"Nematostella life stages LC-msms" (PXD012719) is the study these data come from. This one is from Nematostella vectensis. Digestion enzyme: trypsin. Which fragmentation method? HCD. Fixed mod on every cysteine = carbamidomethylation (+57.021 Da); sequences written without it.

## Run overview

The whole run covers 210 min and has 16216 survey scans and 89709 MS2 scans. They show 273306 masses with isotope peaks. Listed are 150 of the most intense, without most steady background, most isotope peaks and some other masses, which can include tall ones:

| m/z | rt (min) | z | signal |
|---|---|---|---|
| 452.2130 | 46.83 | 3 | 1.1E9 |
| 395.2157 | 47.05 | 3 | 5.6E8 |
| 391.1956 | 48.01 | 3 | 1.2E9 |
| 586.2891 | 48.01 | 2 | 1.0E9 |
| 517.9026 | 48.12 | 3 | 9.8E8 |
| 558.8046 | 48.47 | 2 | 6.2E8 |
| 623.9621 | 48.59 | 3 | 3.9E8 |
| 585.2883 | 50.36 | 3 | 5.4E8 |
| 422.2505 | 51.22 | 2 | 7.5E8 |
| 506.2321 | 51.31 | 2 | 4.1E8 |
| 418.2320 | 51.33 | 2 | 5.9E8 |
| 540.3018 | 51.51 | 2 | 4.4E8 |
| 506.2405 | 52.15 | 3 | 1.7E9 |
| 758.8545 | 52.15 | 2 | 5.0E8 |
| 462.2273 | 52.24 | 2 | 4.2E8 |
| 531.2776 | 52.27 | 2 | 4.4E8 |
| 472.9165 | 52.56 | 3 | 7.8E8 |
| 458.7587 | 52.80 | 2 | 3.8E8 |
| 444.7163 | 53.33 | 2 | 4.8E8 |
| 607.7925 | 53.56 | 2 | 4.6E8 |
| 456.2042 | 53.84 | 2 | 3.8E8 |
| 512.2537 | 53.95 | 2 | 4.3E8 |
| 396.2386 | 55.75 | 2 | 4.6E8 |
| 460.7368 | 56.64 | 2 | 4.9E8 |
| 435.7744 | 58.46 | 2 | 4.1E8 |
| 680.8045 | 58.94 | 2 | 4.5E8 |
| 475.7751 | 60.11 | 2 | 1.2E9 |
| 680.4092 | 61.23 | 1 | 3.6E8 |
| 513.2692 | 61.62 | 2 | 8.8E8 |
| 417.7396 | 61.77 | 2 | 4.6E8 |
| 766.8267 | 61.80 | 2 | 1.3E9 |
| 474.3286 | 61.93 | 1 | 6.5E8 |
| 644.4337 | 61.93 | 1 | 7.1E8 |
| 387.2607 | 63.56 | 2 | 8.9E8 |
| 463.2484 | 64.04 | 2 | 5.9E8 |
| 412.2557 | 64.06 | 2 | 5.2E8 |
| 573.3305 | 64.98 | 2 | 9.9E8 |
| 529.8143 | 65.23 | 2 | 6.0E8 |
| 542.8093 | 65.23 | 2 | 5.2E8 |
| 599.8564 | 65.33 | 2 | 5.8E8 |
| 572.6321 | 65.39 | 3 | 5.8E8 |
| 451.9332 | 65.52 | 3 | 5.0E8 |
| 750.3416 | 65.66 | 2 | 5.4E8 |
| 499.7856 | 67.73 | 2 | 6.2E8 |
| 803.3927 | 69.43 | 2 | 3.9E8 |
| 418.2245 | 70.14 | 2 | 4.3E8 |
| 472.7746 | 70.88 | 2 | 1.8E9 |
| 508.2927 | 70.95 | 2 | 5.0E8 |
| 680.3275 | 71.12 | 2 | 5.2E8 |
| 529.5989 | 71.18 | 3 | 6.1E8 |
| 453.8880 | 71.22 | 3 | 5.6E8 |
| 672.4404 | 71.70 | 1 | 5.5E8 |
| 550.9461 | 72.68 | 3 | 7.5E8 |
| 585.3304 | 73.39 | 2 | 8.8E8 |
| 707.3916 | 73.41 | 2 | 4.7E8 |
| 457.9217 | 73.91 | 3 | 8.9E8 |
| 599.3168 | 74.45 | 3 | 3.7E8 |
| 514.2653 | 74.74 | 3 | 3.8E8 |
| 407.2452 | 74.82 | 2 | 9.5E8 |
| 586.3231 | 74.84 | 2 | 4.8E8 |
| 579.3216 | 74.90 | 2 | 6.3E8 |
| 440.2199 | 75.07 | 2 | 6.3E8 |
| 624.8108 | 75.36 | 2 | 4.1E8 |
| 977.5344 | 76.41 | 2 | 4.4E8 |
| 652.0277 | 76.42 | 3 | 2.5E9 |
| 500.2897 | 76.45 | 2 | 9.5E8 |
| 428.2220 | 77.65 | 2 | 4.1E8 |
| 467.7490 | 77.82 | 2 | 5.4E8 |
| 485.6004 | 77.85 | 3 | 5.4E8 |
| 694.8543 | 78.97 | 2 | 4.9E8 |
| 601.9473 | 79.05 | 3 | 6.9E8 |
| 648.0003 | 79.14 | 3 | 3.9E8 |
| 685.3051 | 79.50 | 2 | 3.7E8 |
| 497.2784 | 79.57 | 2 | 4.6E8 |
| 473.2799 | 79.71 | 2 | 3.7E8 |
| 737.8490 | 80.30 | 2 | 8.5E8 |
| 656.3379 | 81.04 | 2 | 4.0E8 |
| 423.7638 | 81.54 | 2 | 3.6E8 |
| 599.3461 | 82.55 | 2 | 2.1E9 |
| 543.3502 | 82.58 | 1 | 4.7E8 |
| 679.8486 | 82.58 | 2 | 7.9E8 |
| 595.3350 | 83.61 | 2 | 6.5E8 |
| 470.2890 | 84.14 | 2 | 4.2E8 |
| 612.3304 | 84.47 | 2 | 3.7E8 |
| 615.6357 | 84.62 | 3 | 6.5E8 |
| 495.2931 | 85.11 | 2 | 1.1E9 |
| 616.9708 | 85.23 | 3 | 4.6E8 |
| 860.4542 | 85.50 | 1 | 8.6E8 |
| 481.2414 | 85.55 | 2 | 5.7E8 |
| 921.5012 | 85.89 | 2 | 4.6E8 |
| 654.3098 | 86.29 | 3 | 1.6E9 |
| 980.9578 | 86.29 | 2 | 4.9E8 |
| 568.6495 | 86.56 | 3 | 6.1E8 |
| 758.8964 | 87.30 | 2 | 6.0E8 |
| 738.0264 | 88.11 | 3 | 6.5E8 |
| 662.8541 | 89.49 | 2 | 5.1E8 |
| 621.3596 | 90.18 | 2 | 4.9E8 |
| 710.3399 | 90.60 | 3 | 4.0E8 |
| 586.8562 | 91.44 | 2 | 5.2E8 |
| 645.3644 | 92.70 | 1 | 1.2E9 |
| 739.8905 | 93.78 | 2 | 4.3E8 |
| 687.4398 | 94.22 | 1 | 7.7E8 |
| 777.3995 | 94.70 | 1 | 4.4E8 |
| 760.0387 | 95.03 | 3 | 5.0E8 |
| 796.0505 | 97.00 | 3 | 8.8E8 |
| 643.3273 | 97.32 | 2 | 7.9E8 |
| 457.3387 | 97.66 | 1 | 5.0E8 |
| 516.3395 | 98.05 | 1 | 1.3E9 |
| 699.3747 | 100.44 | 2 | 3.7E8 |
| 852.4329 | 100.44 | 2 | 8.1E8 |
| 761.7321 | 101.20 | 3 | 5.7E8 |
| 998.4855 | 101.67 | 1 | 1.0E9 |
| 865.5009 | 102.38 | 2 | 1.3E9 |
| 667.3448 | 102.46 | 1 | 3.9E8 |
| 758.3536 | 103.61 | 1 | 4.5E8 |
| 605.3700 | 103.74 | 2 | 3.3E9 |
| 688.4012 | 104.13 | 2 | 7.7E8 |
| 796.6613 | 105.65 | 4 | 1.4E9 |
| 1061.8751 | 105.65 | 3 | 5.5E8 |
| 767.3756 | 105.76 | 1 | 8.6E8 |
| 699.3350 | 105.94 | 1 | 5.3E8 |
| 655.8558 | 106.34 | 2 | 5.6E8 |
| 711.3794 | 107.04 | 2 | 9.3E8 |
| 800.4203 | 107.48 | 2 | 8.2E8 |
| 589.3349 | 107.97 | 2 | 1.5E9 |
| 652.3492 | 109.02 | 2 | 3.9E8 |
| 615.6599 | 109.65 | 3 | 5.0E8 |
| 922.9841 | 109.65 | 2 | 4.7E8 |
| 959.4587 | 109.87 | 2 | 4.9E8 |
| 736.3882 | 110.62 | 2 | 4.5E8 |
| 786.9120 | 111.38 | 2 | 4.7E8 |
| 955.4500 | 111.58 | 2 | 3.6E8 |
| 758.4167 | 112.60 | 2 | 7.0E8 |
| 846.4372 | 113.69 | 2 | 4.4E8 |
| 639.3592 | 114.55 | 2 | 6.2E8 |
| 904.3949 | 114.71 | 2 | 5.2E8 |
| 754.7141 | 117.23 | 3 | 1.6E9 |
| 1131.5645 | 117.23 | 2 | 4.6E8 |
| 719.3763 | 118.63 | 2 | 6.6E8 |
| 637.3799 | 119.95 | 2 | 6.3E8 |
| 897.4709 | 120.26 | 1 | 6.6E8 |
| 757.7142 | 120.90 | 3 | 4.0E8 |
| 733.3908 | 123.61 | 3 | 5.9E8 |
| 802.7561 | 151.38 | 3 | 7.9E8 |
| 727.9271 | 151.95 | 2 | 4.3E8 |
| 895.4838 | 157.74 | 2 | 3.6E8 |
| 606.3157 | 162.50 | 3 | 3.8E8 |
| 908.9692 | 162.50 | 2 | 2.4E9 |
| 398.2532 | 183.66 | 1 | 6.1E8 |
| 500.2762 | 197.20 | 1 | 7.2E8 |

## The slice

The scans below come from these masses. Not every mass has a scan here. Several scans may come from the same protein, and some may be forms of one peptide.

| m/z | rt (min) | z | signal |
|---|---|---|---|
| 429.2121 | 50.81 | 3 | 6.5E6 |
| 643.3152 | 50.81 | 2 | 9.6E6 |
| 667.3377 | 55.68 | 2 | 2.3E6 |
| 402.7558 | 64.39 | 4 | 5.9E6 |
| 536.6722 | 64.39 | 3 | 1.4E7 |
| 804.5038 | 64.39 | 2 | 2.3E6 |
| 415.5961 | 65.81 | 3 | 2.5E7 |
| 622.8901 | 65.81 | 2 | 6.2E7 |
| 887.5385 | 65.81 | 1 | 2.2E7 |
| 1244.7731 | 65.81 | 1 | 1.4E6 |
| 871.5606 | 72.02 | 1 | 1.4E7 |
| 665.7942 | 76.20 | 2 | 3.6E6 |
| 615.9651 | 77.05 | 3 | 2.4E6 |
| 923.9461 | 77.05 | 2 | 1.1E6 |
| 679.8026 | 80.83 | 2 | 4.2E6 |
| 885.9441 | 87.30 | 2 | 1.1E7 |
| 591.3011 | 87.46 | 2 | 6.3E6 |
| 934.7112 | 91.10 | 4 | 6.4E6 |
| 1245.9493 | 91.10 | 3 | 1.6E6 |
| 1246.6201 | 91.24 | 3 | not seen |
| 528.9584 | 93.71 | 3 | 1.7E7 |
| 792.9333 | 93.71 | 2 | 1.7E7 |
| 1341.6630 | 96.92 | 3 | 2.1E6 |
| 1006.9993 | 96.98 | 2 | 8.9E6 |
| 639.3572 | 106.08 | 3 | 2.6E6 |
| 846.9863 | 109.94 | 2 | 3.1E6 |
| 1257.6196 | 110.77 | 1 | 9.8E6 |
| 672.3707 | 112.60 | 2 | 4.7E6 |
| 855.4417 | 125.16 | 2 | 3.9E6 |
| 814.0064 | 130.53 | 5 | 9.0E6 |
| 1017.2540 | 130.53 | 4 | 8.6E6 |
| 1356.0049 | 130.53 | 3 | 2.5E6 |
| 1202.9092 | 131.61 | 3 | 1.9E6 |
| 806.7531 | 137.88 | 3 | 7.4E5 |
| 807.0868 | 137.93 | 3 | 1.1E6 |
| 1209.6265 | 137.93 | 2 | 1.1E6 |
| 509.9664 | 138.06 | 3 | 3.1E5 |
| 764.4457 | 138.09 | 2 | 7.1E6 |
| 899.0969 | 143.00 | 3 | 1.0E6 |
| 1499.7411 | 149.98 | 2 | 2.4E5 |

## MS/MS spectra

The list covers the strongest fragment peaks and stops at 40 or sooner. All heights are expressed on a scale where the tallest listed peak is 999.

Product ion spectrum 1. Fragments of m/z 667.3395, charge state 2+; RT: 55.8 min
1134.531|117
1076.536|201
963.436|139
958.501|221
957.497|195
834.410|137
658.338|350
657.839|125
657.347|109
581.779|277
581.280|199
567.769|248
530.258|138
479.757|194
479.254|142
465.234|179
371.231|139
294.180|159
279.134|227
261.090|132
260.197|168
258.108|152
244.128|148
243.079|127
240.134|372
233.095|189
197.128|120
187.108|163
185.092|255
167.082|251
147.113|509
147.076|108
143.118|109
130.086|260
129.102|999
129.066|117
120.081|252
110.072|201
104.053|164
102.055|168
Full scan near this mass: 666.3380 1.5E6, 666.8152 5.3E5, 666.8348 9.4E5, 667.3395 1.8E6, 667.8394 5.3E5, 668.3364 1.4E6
Labelled peaks: 147.113 -> y(1) | 260.197 -> y(2) | 834.410 -> y(7) | 963.436 -> y(8) | 1076.536 -> y(9) | 371.231 -> b(3) | 129.102 -> y(1)-H2O | 130.086 -> y(1)-NH3 | 530.258 -> y(9)-NH3++ | 240.134 -> b(2)-H2O | 102.055 -> a(1) | 658.338 -> parent-H2O++ | 104.053 -> immonium M
Shortlist:
  EKLENMEAEIK	0.99

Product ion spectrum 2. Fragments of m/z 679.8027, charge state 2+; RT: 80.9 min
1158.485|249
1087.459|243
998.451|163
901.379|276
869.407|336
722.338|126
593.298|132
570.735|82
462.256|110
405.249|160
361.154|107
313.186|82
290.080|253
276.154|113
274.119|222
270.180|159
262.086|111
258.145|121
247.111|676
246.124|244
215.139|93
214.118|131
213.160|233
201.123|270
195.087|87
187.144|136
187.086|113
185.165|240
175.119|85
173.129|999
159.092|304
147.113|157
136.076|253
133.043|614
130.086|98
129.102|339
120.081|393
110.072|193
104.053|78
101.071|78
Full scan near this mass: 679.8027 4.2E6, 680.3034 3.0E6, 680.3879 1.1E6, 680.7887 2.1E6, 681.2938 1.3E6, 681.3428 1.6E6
Labelled peaks: 147.113 -> y(1) | 276.154 -> y(2) | 462.256 -> y(4) | 593.298 -> y(5) | 722.338 -> y(6) | 869.407 -> y(7) | 998.451 -> y(8) | 1158.485 -> y(9) | 201.123 -> b(2) | 361.154 -> b(3) | 129.102 -> y(1)-H2O | 130.086 -> y(1)-NH3 | 258.145 -> y(2)-H2O | 570.735 -> y(9)-H2O++ | 173.129 -> a(2) | 104.053 -> immonium M | 120.081 -> immonium F | 133.043 -> immonium C(cam)
Shortlist:
  SLCEFEMSVEK	0.99

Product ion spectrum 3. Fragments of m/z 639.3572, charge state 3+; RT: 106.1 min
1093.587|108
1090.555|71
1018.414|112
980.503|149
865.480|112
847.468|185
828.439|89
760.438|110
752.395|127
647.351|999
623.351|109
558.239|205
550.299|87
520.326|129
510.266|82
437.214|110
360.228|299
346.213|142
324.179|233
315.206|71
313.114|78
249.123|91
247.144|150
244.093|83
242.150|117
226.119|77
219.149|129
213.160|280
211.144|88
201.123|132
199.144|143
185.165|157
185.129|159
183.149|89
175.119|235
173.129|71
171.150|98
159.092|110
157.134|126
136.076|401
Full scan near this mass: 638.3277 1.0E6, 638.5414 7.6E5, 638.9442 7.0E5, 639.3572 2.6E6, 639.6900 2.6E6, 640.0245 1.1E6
Labelled peaks: 175.119 -> y(1) | 437.214 -> y(3) | 550.299 -> y(4) | 647.351 -> y(5) | 324.179 -> y(5)++ | 760.438 -> y(6) | 847.468 -> y(7) | 1090.555 -> y(9) | 242.150 -> b(2)
Shortlist:
  QLKETLLNESLPLFDR	0.99

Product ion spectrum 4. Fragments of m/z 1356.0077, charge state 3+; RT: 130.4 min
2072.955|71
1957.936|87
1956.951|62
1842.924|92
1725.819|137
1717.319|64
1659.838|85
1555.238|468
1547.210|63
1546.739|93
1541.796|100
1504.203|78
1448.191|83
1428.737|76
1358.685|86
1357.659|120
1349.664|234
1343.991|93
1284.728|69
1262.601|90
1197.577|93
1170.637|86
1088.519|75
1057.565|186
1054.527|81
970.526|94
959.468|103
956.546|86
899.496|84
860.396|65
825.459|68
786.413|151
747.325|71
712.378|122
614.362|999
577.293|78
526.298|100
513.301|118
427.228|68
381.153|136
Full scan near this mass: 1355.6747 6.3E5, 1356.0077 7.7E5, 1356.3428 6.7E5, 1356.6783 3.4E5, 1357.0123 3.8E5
Labelled peaks: 614.362 -> y(6) | 786.413 -> y(8) | 899.496 -> y(9) | 970.526 -> y(10) | 1057.565 -> y(11) | 1170.637 -> y(12) | 1842.924 -> y(18) | 1956.951 -> y(19) | 381.153 -> b(4) | 747.325 -> b(7) | 860.396 -> b(8) | 959.468 -> b(9) | 1088.519 -> b(10) | 1357.659 -> b(13) | 1428.737 -> b(14) | 1541.796 -> b(15) | 1054.527 -> b(20)++ | 1197.577 -> b(23)++ | 1504.203 -> b(28)++ | 1725.819 -> b(33)++ | 1717.319 -> b(33)-NH3++ | 1349.664 -> parent-NH3+++
Shortlist:
  HAGDTHQLVEGLVAINHSIDNGDEEELLSALGDPAASIR picked at isotope +2	0.75
  HAGDTHQLVEGLVAINHSIDN(deam)GDEEELLSALGDPAASIR picked at isotope +1	0.15
A deamidated peptide is hard to tell from a heavier isotope of the unmodified one.

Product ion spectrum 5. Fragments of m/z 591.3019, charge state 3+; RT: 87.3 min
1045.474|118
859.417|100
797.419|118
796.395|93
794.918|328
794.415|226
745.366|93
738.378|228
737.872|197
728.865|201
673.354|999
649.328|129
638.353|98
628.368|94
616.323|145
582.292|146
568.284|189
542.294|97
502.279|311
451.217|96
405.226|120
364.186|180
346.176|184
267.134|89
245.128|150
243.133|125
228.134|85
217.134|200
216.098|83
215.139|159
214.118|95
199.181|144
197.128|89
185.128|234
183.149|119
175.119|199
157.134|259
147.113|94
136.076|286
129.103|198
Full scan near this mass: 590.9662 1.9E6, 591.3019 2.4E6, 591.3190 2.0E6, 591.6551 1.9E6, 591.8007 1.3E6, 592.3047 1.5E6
Labelled peaks: 175.119 -> y(1) | 405.226 -> y(3) | 502.279 -> y(4) | 616.323 -> y(5) | 745.366 -> y(6) | 859.417 -> y(7) | 1045.474 -> y(9) | 542.294 -> b(5) | 243.133 -> y(4)-NH3++ | 364.186 -> y(6)-H2O++ | 638.353 -> b(6)-NH3
Shortlist:
  QLSVNLADANENPMVR picked at isotope +1	0.99

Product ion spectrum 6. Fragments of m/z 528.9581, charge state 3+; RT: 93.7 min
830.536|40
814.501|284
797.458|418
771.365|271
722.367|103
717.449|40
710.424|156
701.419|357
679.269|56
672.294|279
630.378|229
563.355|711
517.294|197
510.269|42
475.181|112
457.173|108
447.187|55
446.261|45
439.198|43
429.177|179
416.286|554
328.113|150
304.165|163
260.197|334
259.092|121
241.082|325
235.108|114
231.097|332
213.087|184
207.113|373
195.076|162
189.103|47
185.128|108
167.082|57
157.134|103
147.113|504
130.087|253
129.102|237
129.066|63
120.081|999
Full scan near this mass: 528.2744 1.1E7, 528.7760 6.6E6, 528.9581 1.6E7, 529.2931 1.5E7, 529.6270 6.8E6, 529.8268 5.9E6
Labelled peaks: 147.113 -> y(1) | 260.197 -> y(2) | 446.261 -> y(4) | 517.294 -> y(5) | 630.378 -> y(6) | 701.419 -> y(7) | 814.501 -> y(8) | 672.294 -> b(7) | 771.365 -> b(8) | 129.102 -> y(1)-H2O | 130.087 -> y(1)-NH3 | 235.108 -> b(5)-NH3++
Shortlist:
  NKGGEDAVLALAEGLK	0.99

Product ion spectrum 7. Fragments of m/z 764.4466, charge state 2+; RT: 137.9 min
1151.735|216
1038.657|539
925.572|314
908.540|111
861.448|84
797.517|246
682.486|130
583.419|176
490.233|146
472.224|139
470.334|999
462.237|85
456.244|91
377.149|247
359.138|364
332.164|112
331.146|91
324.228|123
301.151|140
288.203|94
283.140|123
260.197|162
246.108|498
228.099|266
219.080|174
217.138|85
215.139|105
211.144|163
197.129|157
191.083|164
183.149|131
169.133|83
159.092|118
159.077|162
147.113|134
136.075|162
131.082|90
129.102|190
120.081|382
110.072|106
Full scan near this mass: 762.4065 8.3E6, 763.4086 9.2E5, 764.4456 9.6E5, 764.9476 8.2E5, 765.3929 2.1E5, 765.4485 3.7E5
Labelled peaks: 147.113 -> y(1) | 260.197 -> y(2) | 470.334 -> y(4) | 583.419 -> y(5) | 682.486 -> y(6) | 797.517 -> y(7) | 925.572 -> y(8) | 1038.657 -> y(9) | 1151.735 -> y(10) | 159.077 -> b(2) | 246.108 -> b(3) | 377.149 -> b(4) | 490.233 -> b(5) | 129.102 -> y(1)-H2O | 908.540 -> y(8)-NH3 | 228.099 -> b(3)-H2O | 359.138 -> b(4)-H2O | 472.224 -> b(5)-H2O | 131.082 -> a(2) | 462.237 -> a(5) | 183.149 -> internal LP-CO | 191.083 -> internal SM-CO | 211.144 -> internal LP | 219.080 -> internal SM | 324.228 -> internal LPL | 332.164 -> internal SMI | 456.244 -> internal LQDV
Shortlist:
  SASMILQDVLPLLK	0.99

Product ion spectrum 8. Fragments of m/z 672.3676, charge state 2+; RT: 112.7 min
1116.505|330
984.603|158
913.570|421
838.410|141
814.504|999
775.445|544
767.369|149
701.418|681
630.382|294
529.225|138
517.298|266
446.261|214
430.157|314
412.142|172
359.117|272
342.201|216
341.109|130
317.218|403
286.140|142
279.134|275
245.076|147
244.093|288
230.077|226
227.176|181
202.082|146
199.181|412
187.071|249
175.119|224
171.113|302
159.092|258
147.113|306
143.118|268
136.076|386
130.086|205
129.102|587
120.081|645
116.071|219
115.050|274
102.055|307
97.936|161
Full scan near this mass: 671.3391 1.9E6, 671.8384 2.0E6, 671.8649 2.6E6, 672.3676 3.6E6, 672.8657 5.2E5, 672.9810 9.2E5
Labelled peaks: 147.113 -> y(1) | 317.218 -> y(3) | 446.261 -> y(4) | 517.298 -> y(5) | 630.382 -> y(6) | 701.418 -> y(7) | 814.504 -> y(8) | 913.570 -> y(9) | 984.603 -> y(10) | 115.050 -> b(2) | 244.093 -> b(3) | 359.117 -> b(4) | 430.157 -> b(5) | 529.225 -> b(6) | 129.102 -> y(1)-H2O | 130.086 -> y(1)-NH3 | 341.109 -> b(4)-H2O | 412.142 -> b(5)-H2O | 143.118 -> internal AV-CO | 171.113 -> internal AV | 187.071 -> internal GE | 245.076 -> internal ED | 286.140 -> internal DAV | 102.055 -> immonium E
Shortlist:
  GGEDAVLALAEGLK picked at isotope +1	0.99

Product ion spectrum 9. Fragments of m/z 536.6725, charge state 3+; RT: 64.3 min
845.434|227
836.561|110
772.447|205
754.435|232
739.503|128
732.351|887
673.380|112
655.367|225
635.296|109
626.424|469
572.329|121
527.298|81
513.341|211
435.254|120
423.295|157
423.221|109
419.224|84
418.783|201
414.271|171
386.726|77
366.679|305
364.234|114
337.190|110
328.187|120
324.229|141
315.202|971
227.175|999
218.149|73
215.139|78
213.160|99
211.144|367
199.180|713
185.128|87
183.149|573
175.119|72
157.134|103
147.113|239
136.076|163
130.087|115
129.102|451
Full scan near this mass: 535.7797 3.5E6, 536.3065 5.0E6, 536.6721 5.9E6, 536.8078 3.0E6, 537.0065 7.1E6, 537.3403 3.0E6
Labelled peaks: 147.113 -> y(1) | 218.149 -> y(2) | 315.202 -> y(3) | 414.271 -> y(4) | 513.341 -> y(5) | 626.424 -> y(6) | 739.503 -> y(7) | 836.561 -> y(8) | 418.783 -> y(8)++ | 227.175 -> b(2) | 364.234 -> b(3) | 572.329 -> b(5) | 673.380 -> b(6) | 337.190 -> b(6)++ | 772.447 -> b(7) | 386.726 -> b(7)++ | 435.254 -> b(8)++ | 129.102 -> y(1)-H2O | 130.087 -> y(1)-NH3 | 655.367 -> b(6)-H2O | 328.187 -> b(6)-H2O++ | 754.435 -> b(7)-H2O | 199.180 -> a(2) | 183.149 -> internal PI-CO | 211.144 -> internal PI | 213.160 -> internal IV | 324.229 -> internal PII | 423.295 -> internal VPII
Shortlist:
  ILHHATVPIIVVPAK	0.99

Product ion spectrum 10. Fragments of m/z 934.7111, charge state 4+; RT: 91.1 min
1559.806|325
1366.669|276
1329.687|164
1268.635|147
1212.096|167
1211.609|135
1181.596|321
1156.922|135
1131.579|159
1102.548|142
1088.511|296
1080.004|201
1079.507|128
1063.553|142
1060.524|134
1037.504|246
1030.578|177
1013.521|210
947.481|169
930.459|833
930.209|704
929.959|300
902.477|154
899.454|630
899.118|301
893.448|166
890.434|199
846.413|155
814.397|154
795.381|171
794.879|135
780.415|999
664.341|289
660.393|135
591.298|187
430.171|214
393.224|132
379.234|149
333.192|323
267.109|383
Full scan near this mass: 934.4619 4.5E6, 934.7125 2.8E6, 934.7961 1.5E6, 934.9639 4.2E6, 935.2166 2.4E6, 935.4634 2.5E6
Labelled peaks: 333.192 -> y(2) | 947.481 -> y(8) | 1181.596 -> y(10) | 591.298 -> y(10)++ | 1559.806 -> y(14) | 780.415 -> y(14)++ | 1013.521 -> y(18)++ | 1131.579 -> y(20)++ | 1211.609 -> y(21)++ | 1102.548 -> y(29)+++ | 1156.922 -> y(30)+++ | 267.109 -> b(2) | 430.171 -> b(3) | 1088.511 -> b(18)++ | 814.397 -> b(21)+++ | 930.459 -> y(8)-NH3 | 1079.507 -> b(18)-H2O++ | 1080.004 -> b(18)-NH3++ | 929.959 -> parent-H2O++++ | 930.209 -> parent-NH3++++ | 379.234 -> internal PPAL | 393.224 -> internal HALA
Shortlist:
  EHYKEGDEIVICHVSELHPPALPHALATEEWK picked at isotope +1	0.90

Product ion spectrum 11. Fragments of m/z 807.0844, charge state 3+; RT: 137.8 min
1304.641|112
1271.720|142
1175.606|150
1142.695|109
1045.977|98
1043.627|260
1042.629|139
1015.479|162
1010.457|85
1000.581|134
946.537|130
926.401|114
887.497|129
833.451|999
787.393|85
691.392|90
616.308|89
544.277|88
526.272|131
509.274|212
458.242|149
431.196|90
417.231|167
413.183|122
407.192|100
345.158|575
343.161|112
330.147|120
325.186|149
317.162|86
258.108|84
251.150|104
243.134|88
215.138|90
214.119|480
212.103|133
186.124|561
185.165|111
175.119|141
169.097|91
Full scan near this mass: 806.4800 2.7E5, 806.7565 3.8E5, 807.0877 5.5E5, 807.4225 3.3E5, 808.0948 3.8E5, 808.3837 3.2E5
Labelled peaks: 509.274 -> y(4) | 833.451 -> y(7) | 417.231 -> y(7)++ | 946.537 -> y(8) | 1175.606 -> y(10) | 1304.641 -> y(11) | 214.119 -> b(2) | 345.158 -> b(3) | 458.242 -> b(4) | 787.393 -> b(7) | 186.124 -> a(2) | 317.162 -> a(3) | 212.103 -> internal PN | 215.138 -> internal TI | 243.134 -> internal LE | 325.186 -> internal IPN | 330.147 -> internal PMT | 343.161 -> internal NDI | 431.196 -> internal PMTT | 544.277 -> internal PMTTI | 616.308 -> internal PNIYQ
Shortlist:
  NVMIPMTTILENDIPNIYQAK picked at isotope +1	0.90

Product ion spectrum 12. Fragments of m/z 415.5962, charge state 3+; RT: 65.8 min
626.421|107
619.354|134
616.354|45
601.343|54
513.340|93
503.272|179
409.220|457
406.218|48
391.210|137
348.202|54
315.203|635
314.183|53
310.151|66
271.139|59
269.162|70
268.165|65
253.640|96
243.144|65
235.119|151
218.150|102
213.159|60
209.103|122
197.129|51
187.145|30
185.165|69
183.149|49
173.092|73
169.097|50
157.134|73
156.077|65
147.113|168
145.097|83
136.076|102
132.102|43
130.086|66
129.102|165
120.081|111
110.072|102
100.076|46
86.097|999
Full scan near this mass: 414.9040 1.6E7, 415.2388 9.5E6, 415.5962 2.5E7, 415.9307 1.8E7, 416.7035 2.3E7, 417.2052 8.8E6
Against scan 9, the neutral mass is about 363.23 Da lighter. Recurring here: that scan's y(1), y(2), y(3), y(5) and y(6). Shifted by that mass, divided by the ion's charge: that scan's b(5) to 209.103 (b(2) here), b(6) to 310.151 (b(3) here), b(7) to 409.220 (b(4) here), b(8)++ to 253.640 (b(5)++ here).
Labelled peaks: 147.113 -> y(1) | 218.150 -> y(2) | 315.203 -> y(3) | 513.340 -> y(5) | 626.421 -> y(6) | 209.103 -> b(2) | 310.151 -> b(3) | 409.220 -> b(4) | 253.640 -> b(5)++ | 619.354 -> b(6) | 129.102 -> y(1)-H2O | 130.086 -> y(1)-NH3 | 391.210 -> b(4)-H2O | 601.343 -> b(6)-H2O | 145.097 -> internal AT-CO | 169.097 -> internal PA | 173.092 -> internal AT | 185.165 -> internal IV-CO | 197.129 -> internal VP | 213.159 -> internal IV | 268.165 -> internal VPA | 86.097 -> immonium L/I | 110.072 -> immonium H
Shortlist:
  HATVPIIVVPAK	0.99

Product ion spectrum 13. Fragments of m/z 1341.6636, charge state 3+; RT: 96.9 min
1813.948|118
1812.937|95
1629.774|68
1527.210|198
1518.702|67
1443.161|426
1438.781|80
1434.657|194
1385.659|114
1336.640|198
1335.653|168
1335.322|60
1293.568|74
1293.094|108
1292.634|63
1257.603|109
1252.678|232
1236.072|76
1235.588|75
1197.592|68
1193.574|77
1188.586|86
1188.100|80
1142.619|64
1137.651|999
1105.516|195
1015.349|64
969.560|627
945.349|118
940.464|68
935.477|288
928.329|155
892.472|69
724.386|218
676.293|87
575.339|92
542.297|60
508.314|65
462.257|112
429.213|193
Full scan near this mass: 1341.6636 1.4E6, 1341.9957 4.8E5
Labelled peaks: 462.257 -> y(4) | 575.339 -> y(5) | 969.560 -> y(9) | 1137.651 -> y(11) | 1252.678 -> y(12) | 1438.781 -> y(14) | 1812.937 -> y(17) | 429.213 -> b(3) | 542.297 -> b(4) | 1257.603 -> b(10) | 1629.774 -> b(13) | 940.464 -> b(15)++ | 1105.516 -> b(18)++ | 1235.588 -> b(20)++ | 1385.659 -> b(23)++ | 1443.161 -> b(24)++ | 1527.210 -> b(26)++ | 1188.100 -> y(22)-H2O++ | 1188.586 -> y(22)-NH3++ | 1434.657 -> b(24)-NH3++ | 1518.702 -> b(26)-NH3++ | 1335.322 -> parent-H2O+++ | 1335.653 -> parent-NH3+++ | 508.314 -> internal PPSII | 676.293 -> internal PYNSVD | 1813.948 -> y(17) isotope
Shortlist:
  IEWLQTQKDDEKDHLSENPYNSVDPAPPSIITDVK picked at isotope +1	0.90

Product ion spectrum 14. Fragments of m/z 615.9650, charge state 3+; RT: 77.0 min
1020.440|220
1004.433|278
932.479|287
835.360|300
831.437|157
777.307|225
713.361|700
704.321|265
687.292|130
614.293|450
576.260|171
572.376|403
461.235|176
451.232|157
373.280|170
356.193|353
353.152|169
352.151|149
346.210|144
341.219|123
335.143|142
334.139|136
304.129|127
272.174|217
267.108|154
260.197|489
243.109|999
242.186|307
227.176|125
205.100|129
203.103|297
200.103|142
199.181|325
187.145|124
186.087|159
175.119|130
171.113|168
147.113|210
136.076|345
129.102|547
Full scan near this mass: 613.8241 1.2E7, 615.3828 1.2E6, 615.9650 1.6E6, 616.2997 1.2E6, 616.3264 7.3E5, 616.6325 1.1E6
Labelled peaks: 147.113 -> y(1) | 346.210 -> y(4) | 461.235 -> y(5) | 576.260 -> y(6) | 704.321 -> y(7) | 835.360 -> y(8) | 1020.440 -> y(10) | 267.108 -> b(2) | 451.232 -> b(4) | 614.293 -> b(5) | 713.361 -> b(6) | 129.102 -> y(1)-H2O | 687.292 -> y(7)-NH3 | 200.103 -> internal GAA | 136.076 -> immonium Y
Shortlist:
  HEIAYVLGQMQDDGAAK	0.99

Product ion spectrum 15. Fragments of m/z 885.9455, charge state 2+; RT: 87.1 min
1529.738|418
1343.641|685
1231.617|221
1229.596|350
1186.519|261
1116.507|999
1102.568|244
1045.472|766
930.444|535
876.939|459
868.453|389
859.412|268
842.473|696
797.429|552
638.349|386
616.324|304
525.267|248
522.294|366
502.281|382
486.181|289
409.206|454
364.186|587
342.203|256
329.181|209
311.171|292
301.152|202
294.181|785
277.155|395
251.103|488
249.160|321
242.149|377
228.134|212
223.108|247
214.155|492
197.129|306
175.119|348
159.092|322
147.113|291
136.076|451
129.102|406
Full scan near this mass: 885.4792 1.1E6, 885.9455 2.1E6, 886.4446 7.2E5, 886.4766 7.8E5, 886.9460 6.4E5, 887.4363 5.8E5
Labelled peaks: 175.119 -> y(1) | 502.281 -> y(4) | 616.324 -> y(5) | 859.412 -> y(7) | 930.444 -> y(8) | 1045.472 -> y(9) | 1116.507 -> y(10) | 1229.596 -> y(11) | 1343.641 -> y(12) | 1529.738 -> y(14) | 242.149 -> b(2) | 329.181 -> b(3) | 311.171 -> b(3)-H2O | 525.267 -> b(5)-NH3 | 638.349 -> b(6)-NH3 | 214.155 -> a(2) | 876.939 -> parent-H2O++ | 228.134 -> internal NL | 301.152 -> internal SVN
Shortlist:
  QLSVNLADANENPMVR	0.99

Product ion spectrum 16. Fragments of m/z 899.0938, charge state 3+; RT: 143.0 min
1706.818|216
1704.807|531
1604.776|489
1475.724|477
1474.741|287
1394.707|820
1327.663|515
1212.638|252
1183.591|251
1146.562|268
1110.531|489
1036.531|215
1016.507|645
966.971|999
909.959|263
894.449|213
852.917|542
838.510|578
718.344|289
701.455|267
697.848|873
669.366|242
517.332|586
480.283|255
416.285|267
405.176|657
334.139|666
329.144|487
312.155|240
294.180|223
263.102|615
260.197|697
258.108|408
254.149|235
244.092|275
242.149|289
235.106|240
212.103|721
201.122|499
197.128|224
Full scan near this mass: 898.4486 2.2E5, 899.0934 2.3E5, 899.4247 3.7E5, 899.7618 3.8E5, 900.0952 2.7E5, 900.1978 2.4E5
Labelled peaks: 260.197 -> y(2) | 416.285 -> y(4) | 517.332 -> y(5) | 701.455 -> y(7) | 838.510 -> y(8) | 1212.638 -> y(11) | 1327.663 -> y(12) | 1474.741 -> y(13) | 1704.807 -> y(15) | 852.917 -> y(15)++ | 966.971 -> y(17)++ | 1016.507 -> y(18)++ | 1110.531 -> y(20)++ | 405.176 -> b(4) | 235.106 -> internal FD-CO | 244.092 -> internal DAG | 263.102 -> internal FD | 334.139 -> internal AFD
Shortlist:
  AAFDAGMVDLTEFDCDVHAITGVLK	0.98

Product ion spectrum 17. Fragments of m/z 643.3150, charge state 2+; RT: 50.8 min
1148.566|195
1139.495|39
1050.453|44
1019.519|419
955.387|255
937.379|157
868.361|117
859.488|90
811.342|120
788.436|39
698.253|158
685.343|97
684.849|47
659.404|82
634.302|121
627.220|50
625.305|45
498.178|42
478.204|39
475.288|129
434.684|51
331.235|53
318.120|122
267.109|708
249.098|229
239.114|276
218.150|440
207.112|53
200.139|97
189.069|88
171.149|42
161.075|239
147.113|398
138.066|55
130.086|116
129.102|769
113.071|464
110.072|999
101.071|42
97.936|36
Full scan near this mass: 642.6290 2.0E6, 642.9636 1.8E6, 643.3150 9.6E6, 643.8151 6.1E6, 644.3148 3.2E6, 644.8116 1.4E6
Labelled peaks: 147.113 -> y(1) | 218.150 -> y(2) | 331.235 -> y(3) | 475.288 -> y(5) | 659.404 -> y(7) | 859.488 -> y(9) | 1019.519 -> y(10) | 1148.566 -> y(11) | 267.109 -> b(2) | 498.178 -> b(4) | 627.220 -> b(5) | 698.253 -> b(6) | 811.342 -> b(7) | 868.361 -> b(8) | 434.684 -> b(8)++ | 955.387 -> b(9) | 478.204 -> b(9)++ | 129.102 -> y(1)-H2O | 130.086 -> y(1)-NH3 | 200.139 -> y(2)-H2O | 249.098 -> b(2)-H2O | 937.379 -> b(9)-H2O | 1050.453 -> b(10)-H2O | 239.114 -> a(2) | 634.302 -> parent-H2O++ | 110.072 -> immonium H
Shortlist:
  HECAEALGSIAK	0.99

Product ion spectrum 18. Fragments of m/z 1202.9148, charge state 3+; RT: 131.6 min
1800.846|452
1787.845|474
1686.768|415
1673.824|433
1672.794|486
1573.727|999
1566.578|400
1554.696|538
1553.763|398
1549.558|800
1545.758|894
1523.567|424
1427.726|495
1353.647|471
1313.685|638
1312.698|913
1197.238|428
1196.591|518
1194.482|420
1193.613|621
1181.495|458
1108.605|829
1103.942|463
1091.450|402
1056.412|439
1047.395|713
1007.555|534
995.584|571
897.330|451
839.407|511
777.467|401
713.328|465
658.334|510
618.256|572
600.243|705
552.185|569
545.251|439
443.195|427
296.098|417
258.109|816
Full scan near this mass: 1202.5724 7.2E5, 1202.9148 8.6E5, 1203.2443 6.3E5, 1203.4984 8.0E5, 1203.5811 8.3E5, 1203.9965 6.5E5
Labelled peaks: 777.467 -> y(7) | 1007.555 -> y(9) | 1108.605 -> y(10) | 1312.698 -> y(12) | 1427.726 -> y(13) | 258.109 -> b(3)
Shortlist:
  ADALKEELENETAKFEACQDGFTTEALTFVAR picked at isotope +2	0.55

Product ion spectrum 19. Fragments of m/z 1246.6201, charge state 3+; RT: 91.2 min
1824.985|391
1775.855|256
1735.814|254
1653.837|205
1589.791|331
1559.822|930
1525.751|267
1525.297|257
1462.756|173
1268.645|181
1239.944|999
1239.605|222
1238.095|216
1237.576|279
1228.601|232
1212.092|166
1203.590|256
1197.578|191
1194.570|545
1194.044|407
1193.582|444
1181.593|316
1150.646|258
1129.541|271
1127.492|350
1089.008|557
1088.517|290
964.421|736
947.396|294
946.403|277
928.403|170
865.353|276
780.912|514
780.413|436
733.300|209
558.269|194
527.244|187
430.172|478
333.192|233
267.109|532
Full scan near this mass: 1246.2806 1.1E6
Labelled peaks: 333.192 -> y(2) | 1181.593 -> y(10) | 1462.756 -> y(13) | 1559.822 -> y(14) | 780.413 -> y(14)++ | 267.109 -> b(2) | 430.172 -> b(3) | 558.269 -> b(4) | 1088.517 -> b(18)++ | 1239.605 -> parent-H2O+++ | 1239.944 -> parent-NH3+++ | 780.912 -> y(14)++ isotope
Shortlist:
  EHYKEGDEIVICHVSELHPPALPHALATEEWK picked at isotope +3	0.60

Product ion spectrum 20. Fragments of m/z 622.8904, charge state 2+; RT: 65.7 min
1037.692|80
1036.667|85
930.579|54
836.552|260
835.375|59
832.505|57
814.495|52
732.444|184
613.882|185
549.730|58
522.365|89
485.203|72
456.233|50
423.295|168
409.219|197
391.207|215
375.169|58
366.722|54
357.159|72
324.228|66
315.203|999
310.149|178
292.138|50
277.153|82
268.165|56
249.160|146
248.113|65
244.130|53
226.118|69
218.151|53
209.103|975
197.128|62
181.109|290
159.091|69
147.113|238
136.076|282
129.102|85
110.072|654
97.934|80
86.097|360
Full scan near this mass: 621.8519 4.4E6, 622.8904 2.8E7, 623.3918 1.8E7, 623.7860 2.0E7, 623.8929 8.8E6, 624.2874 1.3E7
Same neutral mass as scan 12, in a different charge state and at about the same time. Recurring here: scan 12's b(2), b(3), b(4), y(1), y(2) and y(3).
Labelled peaks: 147.113 -> y(1) | 218.151 -> y(2) | 315.203 -> y(3) | 836.552 -> y(8) | 1036.667 -> y(10) | 209.103 -> b(2) | 310.149 -> b(3) | 409.219 -> b(4) | 732.444 -> b(7) | 366.722 -> b(7)++ | 930.579 -> b(9) | 129.102 -> y(1)-H2O | 292.138 -> b(3)-H2O | 391.207 -> b(4)-H2O | 181.109 -> a(2) | 613.882 -> parent-H2O++ | 197.128 -> internal VP | 268.165 -> internal VPA | 324.228 -> internal PII | 423.295 -> internal VPII | 522.365 -> internal PIIVV | 86.097 -> immonium L/I | 110.072 -> immonium H
Shortlist:
  HATVPIIVVPAK	0.99

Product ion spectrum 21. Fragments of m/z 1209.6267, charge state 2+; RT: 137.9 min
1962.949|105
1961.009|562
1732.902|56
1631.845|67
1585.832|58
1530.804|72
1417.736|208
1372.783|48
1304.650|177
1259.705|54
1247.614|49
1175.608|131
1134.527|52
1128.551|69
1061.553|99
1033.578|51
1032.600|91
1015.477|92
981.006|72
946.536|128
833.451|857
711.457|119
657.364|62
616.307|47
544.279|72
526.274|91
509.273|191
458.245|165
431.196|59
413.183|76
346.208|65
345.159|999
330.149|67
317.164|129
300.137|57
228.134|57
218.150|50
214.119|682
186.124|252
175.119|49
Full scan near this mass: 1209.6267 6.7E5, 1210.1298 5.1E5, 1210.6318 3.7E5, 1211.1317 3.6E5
Labelled peaks: 218.150 -> y(2) | 346.208 -> y(3) | 509.273 -> y(4) | 833.451 -> y(7) | 946.536 -> y(8) | 1061.553 -> y(9) | 1175.608 -> y(10) | 1304.650 -> y(11) | 1417.736 -> y(12) | 1530.804 -> y(13) | 1631.845 -> y(14) | 1732.902 -> y(15) | 1961.009 -> y(17) | 981.006 -> y(17)++ | 214.119 -> b(2) | 345.159 -> b(3) | 458.245 -> b(4) | 186.124 -> a(2) | 317.164 -> a(3) | 228.134 -> internal NI | 330.149 -> internal PMT | 431.196 -> internal PMTT | 544.279 -> internal PMTTI | 616.307 -> internal PNIYQ | 657.364 -> internal PMTTIL
Shortlist:
  NVMIPMTTILENDIPNIYQAK	0.99

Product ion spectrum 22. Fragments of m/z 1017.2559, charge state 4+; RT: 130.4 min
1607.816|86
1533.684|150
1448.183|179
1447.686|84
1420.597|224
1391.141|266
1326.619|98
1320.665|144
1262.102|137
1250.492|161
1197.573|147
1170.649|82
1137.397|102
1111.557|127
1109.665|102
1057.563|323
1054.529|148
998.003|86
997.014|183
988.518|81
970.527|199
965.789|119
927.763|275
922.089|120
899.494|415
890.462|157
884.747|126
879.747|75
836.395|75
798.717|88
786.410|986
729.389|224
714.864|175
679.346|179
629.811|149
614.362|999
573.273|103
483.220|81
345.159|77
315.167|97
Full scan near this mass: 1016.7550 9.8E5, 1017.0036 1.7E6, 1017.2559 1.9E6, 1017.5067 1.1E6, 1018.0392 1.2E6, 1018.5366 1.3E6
Labelled peaks: 614.362 -> y(6) | 729.389 -> y(7) | 786.410 -> y(8) | 899.494 -> y(9) | 970.527 -> y(10) | 1057.563 -> y(11) | 1170.649 -> y(12) | 573.273 -> b(11)++ | 629.811 -> b(12)++ | 679.346 -> b(13)++ | 714.864 -> b(14)++ | 997.014 -> b(19)++ | 1054.529 -> b(20)++ | 1111.557 -> b(21)++ | 1197.573 -> b(23)++ | 798.717 -> b(23)+++ | 1262.102 -> b(24)++ | 1326.619 -> b(25)++ | 884.747 -> b(25)+++ | 1391.141 -> b(26)++ | 927.763 -> b(26)+++ | 1447.686 -> b(27)++ | 1448.183 -> b(27)++ isotope
Shortlist:
  HAGDTHQLVEGLVAINHSIDNGDEEELLSALGDPAASIR picked at isotope +2	0.90

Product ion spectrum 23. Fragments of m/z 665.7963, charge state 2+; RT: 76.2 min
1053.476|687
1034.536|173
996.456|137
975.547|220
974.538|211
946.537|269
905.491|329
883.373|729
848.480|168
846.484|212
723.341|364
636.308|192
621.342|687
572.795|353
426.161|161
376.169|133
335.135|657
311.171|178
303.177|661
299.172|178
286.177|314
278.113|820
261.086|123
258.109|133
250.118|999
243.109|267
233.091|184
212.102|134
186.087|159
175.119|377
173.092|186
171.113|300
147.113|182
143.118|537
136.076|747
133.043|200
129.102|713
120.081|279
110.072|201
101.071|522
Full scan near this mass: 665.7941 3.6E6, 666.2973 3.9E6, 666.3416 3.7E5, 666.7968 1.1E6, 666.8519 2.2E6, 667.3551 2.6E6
Labelled peaks: 175.119 -> y(1) | 303.177 -> y(3) | 636.308 -> y(6) | 723.341 -> y(7) | 883.373 -> y(8) | 996.456 -> y(9) | 1053.476 -> y(10) | 278.113 -> b(2) | 335.135 -> b(3) | 261.086 -> b(2)-NH3 | 250.118 -> a(2) | 143.118 -> internal GI-CO | 171.113 -> internal GI | 120.081 -> immonium F | 133.043 -> immonium C(cam) | 136.076 -> immonium Y
Shortlist:
  NYGICSAFDGAR	0.99

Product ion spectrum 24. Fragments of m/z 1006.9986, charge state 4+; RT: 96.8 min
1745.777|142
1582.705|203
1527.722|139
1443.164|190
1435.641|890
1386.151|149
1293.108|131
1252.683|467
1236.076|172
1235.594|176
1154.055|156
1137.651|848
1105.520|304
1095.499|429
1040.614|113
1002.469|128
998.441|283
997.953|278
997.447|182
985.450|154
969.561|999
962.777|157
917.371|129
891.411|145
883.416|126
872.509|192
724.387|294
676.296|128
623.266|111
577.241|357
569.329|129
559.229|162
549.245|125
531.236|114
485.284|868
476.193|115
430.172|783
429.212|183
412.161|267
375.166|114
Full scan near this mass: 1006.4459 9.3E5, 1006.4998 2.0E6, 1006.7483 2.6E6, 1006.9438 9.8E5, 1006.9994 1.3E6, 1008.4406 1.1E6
Labelled peaks: 872.509 -> y(8) | 969.561 -> y(9) | 485.284 -> y(9)++ | 1137.651 -> y(11) | 569.329 -> y(11)++ | 1252.683 -> y(12) | 429.212 -> b(3) | 1105.520 -> b(18)++ | 1154.055 -> b(19)++ | 1443.164 -> b(24)++ | 375.166 -> internal NPY | 676.296 -> internal PYNSVD
Shortlist:
  IEWLQTQKDDEKDHLSENPYNSVDPAPPSIITDVK picked at isotope +3	0.80
  IEWLQTQKDDEKDHLSENPYN(deam)SVDPAPPSIITDVK picked at isotope +2	0.10
A deamidated peptide is hard to tell from a heavier isotope of the unmodified one.

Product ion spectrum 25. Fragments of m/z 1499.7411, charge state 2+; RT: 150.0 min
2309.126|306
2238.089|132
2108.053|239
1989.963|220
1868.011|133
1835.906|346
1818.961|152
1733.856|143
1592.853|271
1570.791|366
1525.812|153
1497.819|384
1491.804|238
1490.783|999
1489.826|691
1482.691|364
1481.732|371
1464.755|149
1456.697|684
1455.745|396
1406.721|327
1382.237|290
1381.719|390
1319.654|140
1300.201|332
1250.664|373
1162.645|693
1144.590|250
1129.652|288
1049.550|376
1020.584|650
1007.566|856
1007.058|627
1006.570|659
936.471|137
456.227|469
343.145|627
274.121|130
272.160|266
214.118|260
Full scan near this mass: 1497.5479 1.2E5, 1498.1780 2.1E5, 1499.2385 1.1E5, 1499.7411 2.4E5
Labelled peaks: 1319.654 -> y(11) | 1456.697 -> y(12) | 272.160 -> b(3) | 1144.590 -> b(10)-H2O
Shortlist:
  SIAFVLEECLTYLHEEALQEQGLFR picked at isotope +3	0.30
  SIAFVLEECLTYLHEEALQ(deam)EQGLFR picked at isotope +2	0.15
  SIAFVLEECLTYLHEEALQEQ(deam)GLFR picked at isotope +2	0.15
  TSTKSTGPDADHTSTKGLYIYIEASTPR picked at isotope +1	0.05

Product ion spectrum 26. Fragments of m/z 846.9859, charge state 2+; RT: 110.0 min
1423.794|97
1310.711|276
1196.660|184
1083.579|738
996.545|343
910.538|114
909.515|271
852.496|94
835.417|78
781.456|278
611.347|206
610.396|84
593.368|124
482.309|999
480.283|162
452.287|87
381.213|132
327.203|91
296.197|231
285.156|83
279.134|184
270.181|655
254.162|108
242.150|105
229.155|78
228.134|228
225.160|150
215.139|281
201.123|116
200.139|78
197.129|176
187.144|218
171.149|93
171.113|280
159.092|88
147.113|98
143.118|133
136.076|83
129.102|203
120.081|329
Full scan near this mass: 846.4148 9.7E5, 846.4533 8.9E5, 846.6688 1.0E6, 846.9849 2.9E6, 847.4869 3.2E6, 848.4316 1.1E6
Labelled peaks: 229.155 -> y(2) | 482.309 -> y(4) | 611.347 -> y(5) | 781.456 -> y(7) | 852.496 -> y(8) | 909.515 -> y(9) | 996.545 -> y(10) | 1083.579 -> y(11) | 1196.660 -> y(12) | 1310.711 -> y(13) | 1423.794 -> y(14) | 171.113 -> b(2) | 270.181 -> b(3) | 610.396 -> b(6) | 480.283 -> b(5)-NH3 | 593.368 -> b(6)-NH3 | 143.118 -> a(2) | 200.139 -> internal LN-CO | 201.123 -> internal LS | 228.134 -> internal LN | 242.150 -> internal AGL | 254.162 -> internal PR | 327.203 -> internal VLN
Shortlist:
  GLVLNLSSGAGLEPRPL	0.99

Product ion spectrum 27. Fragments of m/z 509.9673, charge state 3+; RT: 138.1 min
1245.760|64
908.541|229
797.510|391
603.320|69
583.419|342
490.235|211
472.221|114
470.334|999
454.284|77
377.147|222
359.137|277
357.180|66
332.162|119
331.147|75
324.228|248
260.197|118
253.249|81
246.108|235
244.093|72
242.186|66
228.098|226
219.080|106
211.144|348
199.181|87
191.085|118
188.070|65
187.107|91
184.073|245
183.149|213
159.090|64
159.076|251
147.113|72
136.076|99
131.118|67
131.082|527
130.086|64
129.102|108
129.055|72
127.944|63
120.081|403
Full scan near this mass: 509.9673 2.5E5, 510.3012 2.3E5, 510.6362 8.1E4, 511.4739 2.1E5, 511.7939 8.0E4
The same neutral mass as scan 7, at another charge and at about the same time. Shared peaks include that scan's b(3), b(4), b(5), y(1), y(2), y(4), y(5) and y(7).
Labelled peaks: 147.113 -> y(1) | 260.197 -> y(2) | 470.334 -> y(4) | 583.419 -> y(5) | 797.510 -> y(7) | 159.076 -> b(2) | 246.108 -> b(3) | 377.147 -> b(4) | 490.235 -> b(5) | 603.320 -> b(6) | 129.102 -> y(1)-H2O | 130.086 -> y(1)-NH3 | 242.186 -> y(2)-H2O | 908.541 -> y(8)-NH3 | 454.284 -> y(8)-H2O++ | 228.098 -> b(3)-H2O | 359.137 -> b(4)-H2O | 472.221 -> b(5)-H2O | 131.082 -> a(2) | 183.149 -> internal LP-CO | 191.085 -> internal SM-CO | 211.144 -> internal LP | 219.080 -> internal SM | 244.093 -> internal QD | 324.228 -> internal LPL | 332.162 -> internal SMI | 357.180 -> internal LQD
Shortlist:
  SASMILQDVLPLLK	0.99

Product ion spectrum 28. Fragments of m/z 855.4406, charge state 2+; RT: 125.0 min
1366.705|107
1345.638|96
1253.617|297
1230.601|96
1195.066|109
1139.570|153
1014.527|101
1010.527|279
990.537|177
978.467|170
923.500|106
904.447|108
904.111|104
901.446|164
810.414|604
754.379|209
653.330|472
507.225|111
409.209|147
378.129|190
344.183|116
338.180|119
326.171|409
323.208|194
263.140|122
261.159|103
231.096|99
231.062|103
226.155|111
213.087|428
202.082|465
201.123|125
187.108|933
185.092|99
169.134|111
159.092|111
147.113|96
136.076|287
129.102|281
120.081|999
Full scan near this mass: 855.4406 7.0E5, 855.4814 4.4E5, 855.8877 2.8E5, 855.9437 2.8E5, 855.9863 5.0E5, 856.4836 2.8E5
Labelled peaks: 338.180 -> y(2) | 810.414 -> y(6) | 923.500 -> y(7) | 1010.527 -> y(8) | 1139.570 -> y(9) | 1253.617 -> y(10) | 1366.705 -> y(11) | 231.096 -> b(2) | 344.183 -> b(3) | 213.087 -> b(2)-H2O | 326.171 -> b(3)-H2O | 201.123 -> internal SL | 261.159 -> internal LF | 120.081 -> immonium F | 136.076 -> immonium Y
Shortlist:
  ETLLNESLPLFDRY	0.99

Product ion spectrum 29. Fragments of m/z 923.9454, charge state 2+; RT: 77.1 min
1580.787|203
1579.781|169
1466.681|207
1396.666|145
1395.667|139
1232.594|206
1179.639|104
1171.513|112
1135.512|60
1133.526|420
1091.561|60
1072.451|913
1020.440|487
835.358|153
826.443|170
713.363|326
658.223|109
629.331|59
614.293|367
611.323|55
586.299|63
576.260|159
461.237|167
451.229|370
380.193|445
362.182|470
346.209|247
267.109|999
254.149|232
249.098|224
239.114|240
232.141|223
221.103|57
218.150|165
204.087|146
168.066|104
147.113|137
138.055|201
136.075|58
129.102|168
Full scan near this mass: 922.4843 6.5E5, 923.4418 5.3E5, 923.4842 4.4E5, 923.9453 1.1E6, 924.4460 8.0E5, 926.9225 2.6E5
Labelled peaks: 147.113 -> y(1) | 218.150 -> y(2) | 346.209 -> y(4) | 461.237 -> y(5) | 576.260 -> y(6) | 835.358 -> y(8) | 1020.440 -> y(10) | 1133.526 -> y(11) | 1232.594 -> y(12) | 1395.667 -> y(13) | 1466.681 -> y(14) | 1579.781 -> y(15) | 267.109 -> b(2) | 380.193 -> b(3) | 451.229 -> b(4) | 614.293 -> b(5) | 713.363 -> b(6) | 826.443 -> b(7) | 129.102 -> y(1)-H2O | 249.098 -> b(2)-H2O | 362.182 -> b(3)-H2O | 239.114 -> a(2) | 586.299 -> a(5) | 136.075 -> immonium Y | 1396.666 -> y(13) isotope | 1580.787 -> y(15) isotope
Shortlist:
  HEIAYVLGQMQDDGAAK picked at isotope +1	0.99

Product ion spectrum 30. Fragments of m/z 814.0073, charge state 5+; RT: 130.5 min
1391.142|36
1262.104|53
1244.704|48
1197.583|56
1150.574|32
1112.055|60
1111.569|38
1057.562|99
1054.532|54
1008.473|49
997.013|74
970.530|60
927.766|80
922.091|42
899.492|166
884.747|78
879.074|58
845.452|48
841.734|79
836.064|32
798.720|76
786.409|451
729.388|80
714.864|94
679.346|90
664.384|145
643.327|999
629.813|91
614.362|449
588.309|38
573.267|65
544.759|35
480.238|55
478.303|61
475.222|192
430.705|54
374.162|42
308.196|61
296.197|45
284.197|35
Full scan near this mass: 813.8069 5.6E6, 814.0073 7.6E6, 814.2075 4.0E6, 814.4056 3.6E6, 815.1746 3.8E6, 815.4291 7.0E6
Labelled peaks: 614.362 -> y(6) | 729.388 -> y(7) | 786.409 -> y(8) | 899.492 -> y(9) | 970.530 -> y(10) | 1057.562 -> y(11) | 374.162 -> b(7)++ | 430.705 -> b(8)++ | 480.238 -> b(9)++ | 544.759 -> b(10)++ | 573.267 -> b(11)++ | 629.813 -> b(12)++ | 679.346 -> b(13)++ | 714.864 -> b(14)++ | 997.013 -> b(19)++ | 1054.532 -> b(20)++ | 1197.583 -> b(23)++ | 798.720 -> b(23)+++ | 1262.104 -> b(24)++ | 841.734 -> b(24)+++ | 884.747 -> b(25)+++ | 1391.142 -> b(26)++ | 927.766 -> b(26)+++ | 284.197 -> internal LVA
Shortlist:
  HAGDTHQLVEGLVAINHSIDNGDEEELLSALGDPAASIR picked at isotope +2	0.98

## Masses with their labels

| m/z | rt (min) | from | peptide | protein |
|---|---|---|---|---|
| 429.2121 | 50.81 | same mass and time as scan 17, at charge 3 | HECAEALGSIAK | Deoxyhypusine hydroxylase (A7S8F4) |
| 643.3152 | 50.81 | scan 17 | HECAEALGSIAK | Deoxyhypusine hydroxylase (A7S8F4) |
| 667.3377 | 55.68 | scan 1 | EKLENMEAEIK | Uncharacterized protein (A7S4A6) |
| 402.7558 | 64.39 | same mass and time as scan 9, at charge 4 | ILHHATVPIIVVPAK | UspA domain-containing protein (A7S1A8) |
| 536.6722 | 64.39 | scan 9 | ILHHATVPIIVVPAK | UspA domain-containing protein (A7S1A8) |
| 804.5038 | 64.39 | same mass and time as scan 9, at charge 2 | ILHHATVPIIVVPAK | UspA domain-containing protein (A7S1A8) |
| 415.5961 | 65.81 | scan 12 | HATVPIIVVPAK | UspA domain-containing protein (A7S1A8) |
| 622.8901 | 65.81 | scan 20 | HATVPIIVVPAK | UspA domain-containing protein (A7S1A8) |
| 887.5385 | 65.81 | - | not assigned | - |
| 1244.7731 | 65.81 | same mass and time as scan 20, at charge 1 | HATVPIIVVPAK | UspA domain-containing protein (A7S1A8) |
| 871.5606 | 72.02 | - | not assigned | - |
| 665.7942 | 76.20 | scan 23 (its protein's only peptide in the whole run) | NYGICSAFDGAR | Uncharacterized protein (A7SB97) (rests on one peptide) |
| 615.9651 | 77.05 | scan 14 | HEIAYVLGQMQDDGAAK | Deoxyhypusine hydroxylase (A7S8F4) |
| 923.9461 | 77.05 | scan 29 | HEIAYVLGQMQDDGAAK picked at isotope +1 | Deoxyhypusine hydroxylase (A7S8F4) |
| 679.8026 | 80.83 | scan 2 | SLCEFEMSVEK | Rho GTPase-activating protein 44 (A7RKJ0) |
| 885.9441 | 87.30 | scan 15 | QLSVNLADANENPMVR | Deoxyhypusine hydroxylase (A7S8F4) |
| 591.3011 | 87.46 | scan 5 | QLSVNLADANENPMVR picked at isotope +1 | Deoxyhypusine hydroxylase (A7S8F4) |
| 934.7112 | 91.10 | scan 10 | EHYKEGDEIVICHVSELHPPALPHALATEEWK picked at isotope +1 | UspA domain-containing protein (A7S1A8) |
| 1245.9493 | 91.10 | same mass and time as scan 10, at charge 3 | EHYKEGDEIVICHVSELHPPALPHALATEEWK picked at isotope +1 | UspA domain-containing protein (A7S1A8) |
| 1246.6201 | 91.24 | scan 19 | EHYKEGDEIVICHVSELHPPALPHALATEEWK picked at isotope +3 (uncertain) | UspA domain-containing protein (A7S1A8), if the peptide is right |
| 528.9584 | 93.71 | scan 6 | NKGGEDAVLALAEGLK | Deoxyhypusine hydroxylase (A7S8F4) |
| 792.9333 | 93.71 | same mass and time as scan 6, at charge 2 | NKGGEDAVLALAEGLK | Deoxyhypusine hydroxylase (A7S8F4) |
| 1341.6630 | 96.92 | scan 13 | IEWLQTQKDDEKDHLSENPYNSVDPAPPSIITDVK picked at isotope +1 | Deoxyhypusine hydroxylase (A7S8F4) |
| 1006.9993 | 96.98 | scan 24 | IEWLQTQKDDEKDHLSENPYNSVDPAPPSIITDVK picked at isotope +3 (uncertain) | Deoxyhypusine hydroxylase (A7S8F4) |
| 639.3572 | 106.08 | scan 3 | QLKETLLNESLPLFDR | Deoxyhypusine hydroxylase (A7S8F4) |
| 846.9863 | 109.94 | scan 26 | GLVLNLSSGAGLEPRPL | Uncharacterized protein (A7S4A6) |
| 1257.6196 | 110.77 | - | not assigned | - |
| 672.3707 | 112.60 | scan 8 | GGEDAVLALAEGLK picked at isotope +1 | Deoxyhypusine hydroxylase (A7S8F4) |
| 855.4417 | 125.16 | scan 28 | ETLLNESLPLFDRY | Deoxyhypusine hydroxylase (A7S8F4) |
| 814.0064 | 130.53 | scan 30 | HAGDTHQLVEGLVAINHSIDNGDEEELLSALGDPAASIR picked at isotope +2 | Uncharacterized protein (A7SXE4) |
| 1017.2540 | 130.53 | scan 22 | HAGDTHQLVEGLVAINHSIDNGDEEELLSALGDPAASIR picked at isotope +2 | Uncharacterized protein (A7SXE4) |
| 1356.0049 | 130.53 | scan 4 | HAGDTHQLVEGLVAINHSIDNGDEEELLSALGDPAASIR picked at isotope +2 (uncertain) | Uncharacterized protein (A7SXE4) |
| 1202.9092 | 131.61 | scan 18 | ADALKEELENETAKFEACQDGFTTEALTFVAR picked at isotope +2 (uncertain) | Rho GTPase-activating protein 44 (A7RKJ0), if the peptide is right |
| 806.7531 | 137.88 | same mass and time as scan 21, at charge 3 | NVMIPMTTILENDIPNIYQAK | Rho GTPase-activating protein 44 (A7RKJ0) |
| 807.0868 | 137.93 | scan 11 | NVMIPMTTILENDIPNIYQAK picked at isotope +1 | Rho GTPase-activating protein 44 (A7RKJ0) |
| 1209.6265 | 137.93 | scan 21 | NVMIPMTTILENDIPNIYQAK | Rho GTPase-activating protein 44 (A7RKJ0) |
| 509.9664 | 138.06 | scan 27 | SASMILQDVLPLLK | Rho GTPase-activating protein 44 (A7RKJ0) |
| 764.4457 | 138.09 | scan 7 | SASMILQDVLPLLK | Rho GTPase-activating protein 44 (A7RKJ0) |
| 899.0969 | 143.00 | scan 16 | AAFDAGMVDLTEFDCDVHAITGVLK | Rho GTPase-activating protein 44 (A7RKJ0) |
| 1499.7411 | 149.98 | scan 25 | SIAFVLEECLTYLHEEALQEQGLFR picked at isotope +3 (only a guess) | Rho GTPase-activating protein 44 (A7RKJ0), if the peptide is right |

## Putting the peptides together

- Scans 1 and 26: 2 peptides of Uncharacterized protein (NEMVEDRAFT_v1g104066, A7S4A6). These scans cover residues 37-47 and 132-148 of its 233 residues.
- Scans 2, 7, 11, 16, 21 and 27: 4 peptides of Rho GTPase-activating protein 44 (NEMVEDRAFT_v1g159777, A7RKJ0). These scans cover residues 107-138, 228-241 and 304-328 of its 445 residues. Scans 18 and 25 may belong here too.
- Scans 3, 5, 6, 8, 13, 14, 15, 17, 24, 28 and 29: 8 peptides of Deoxyhypusine hydroxylase (NEMVEDRAFT_v1g167688, A7S8F4). These scans cover residues 108-159, 167-182 and 190-234 of its 285 residues.
- Scans 9, 10, 12 and 20: 3 peptides of UspA domain-containing protein (NEMVEDRAFT_v1g242153, A7S1A8). These scans cover residues 30-61 and 139-153 of its 171 residues. Scan 19 may belong here too.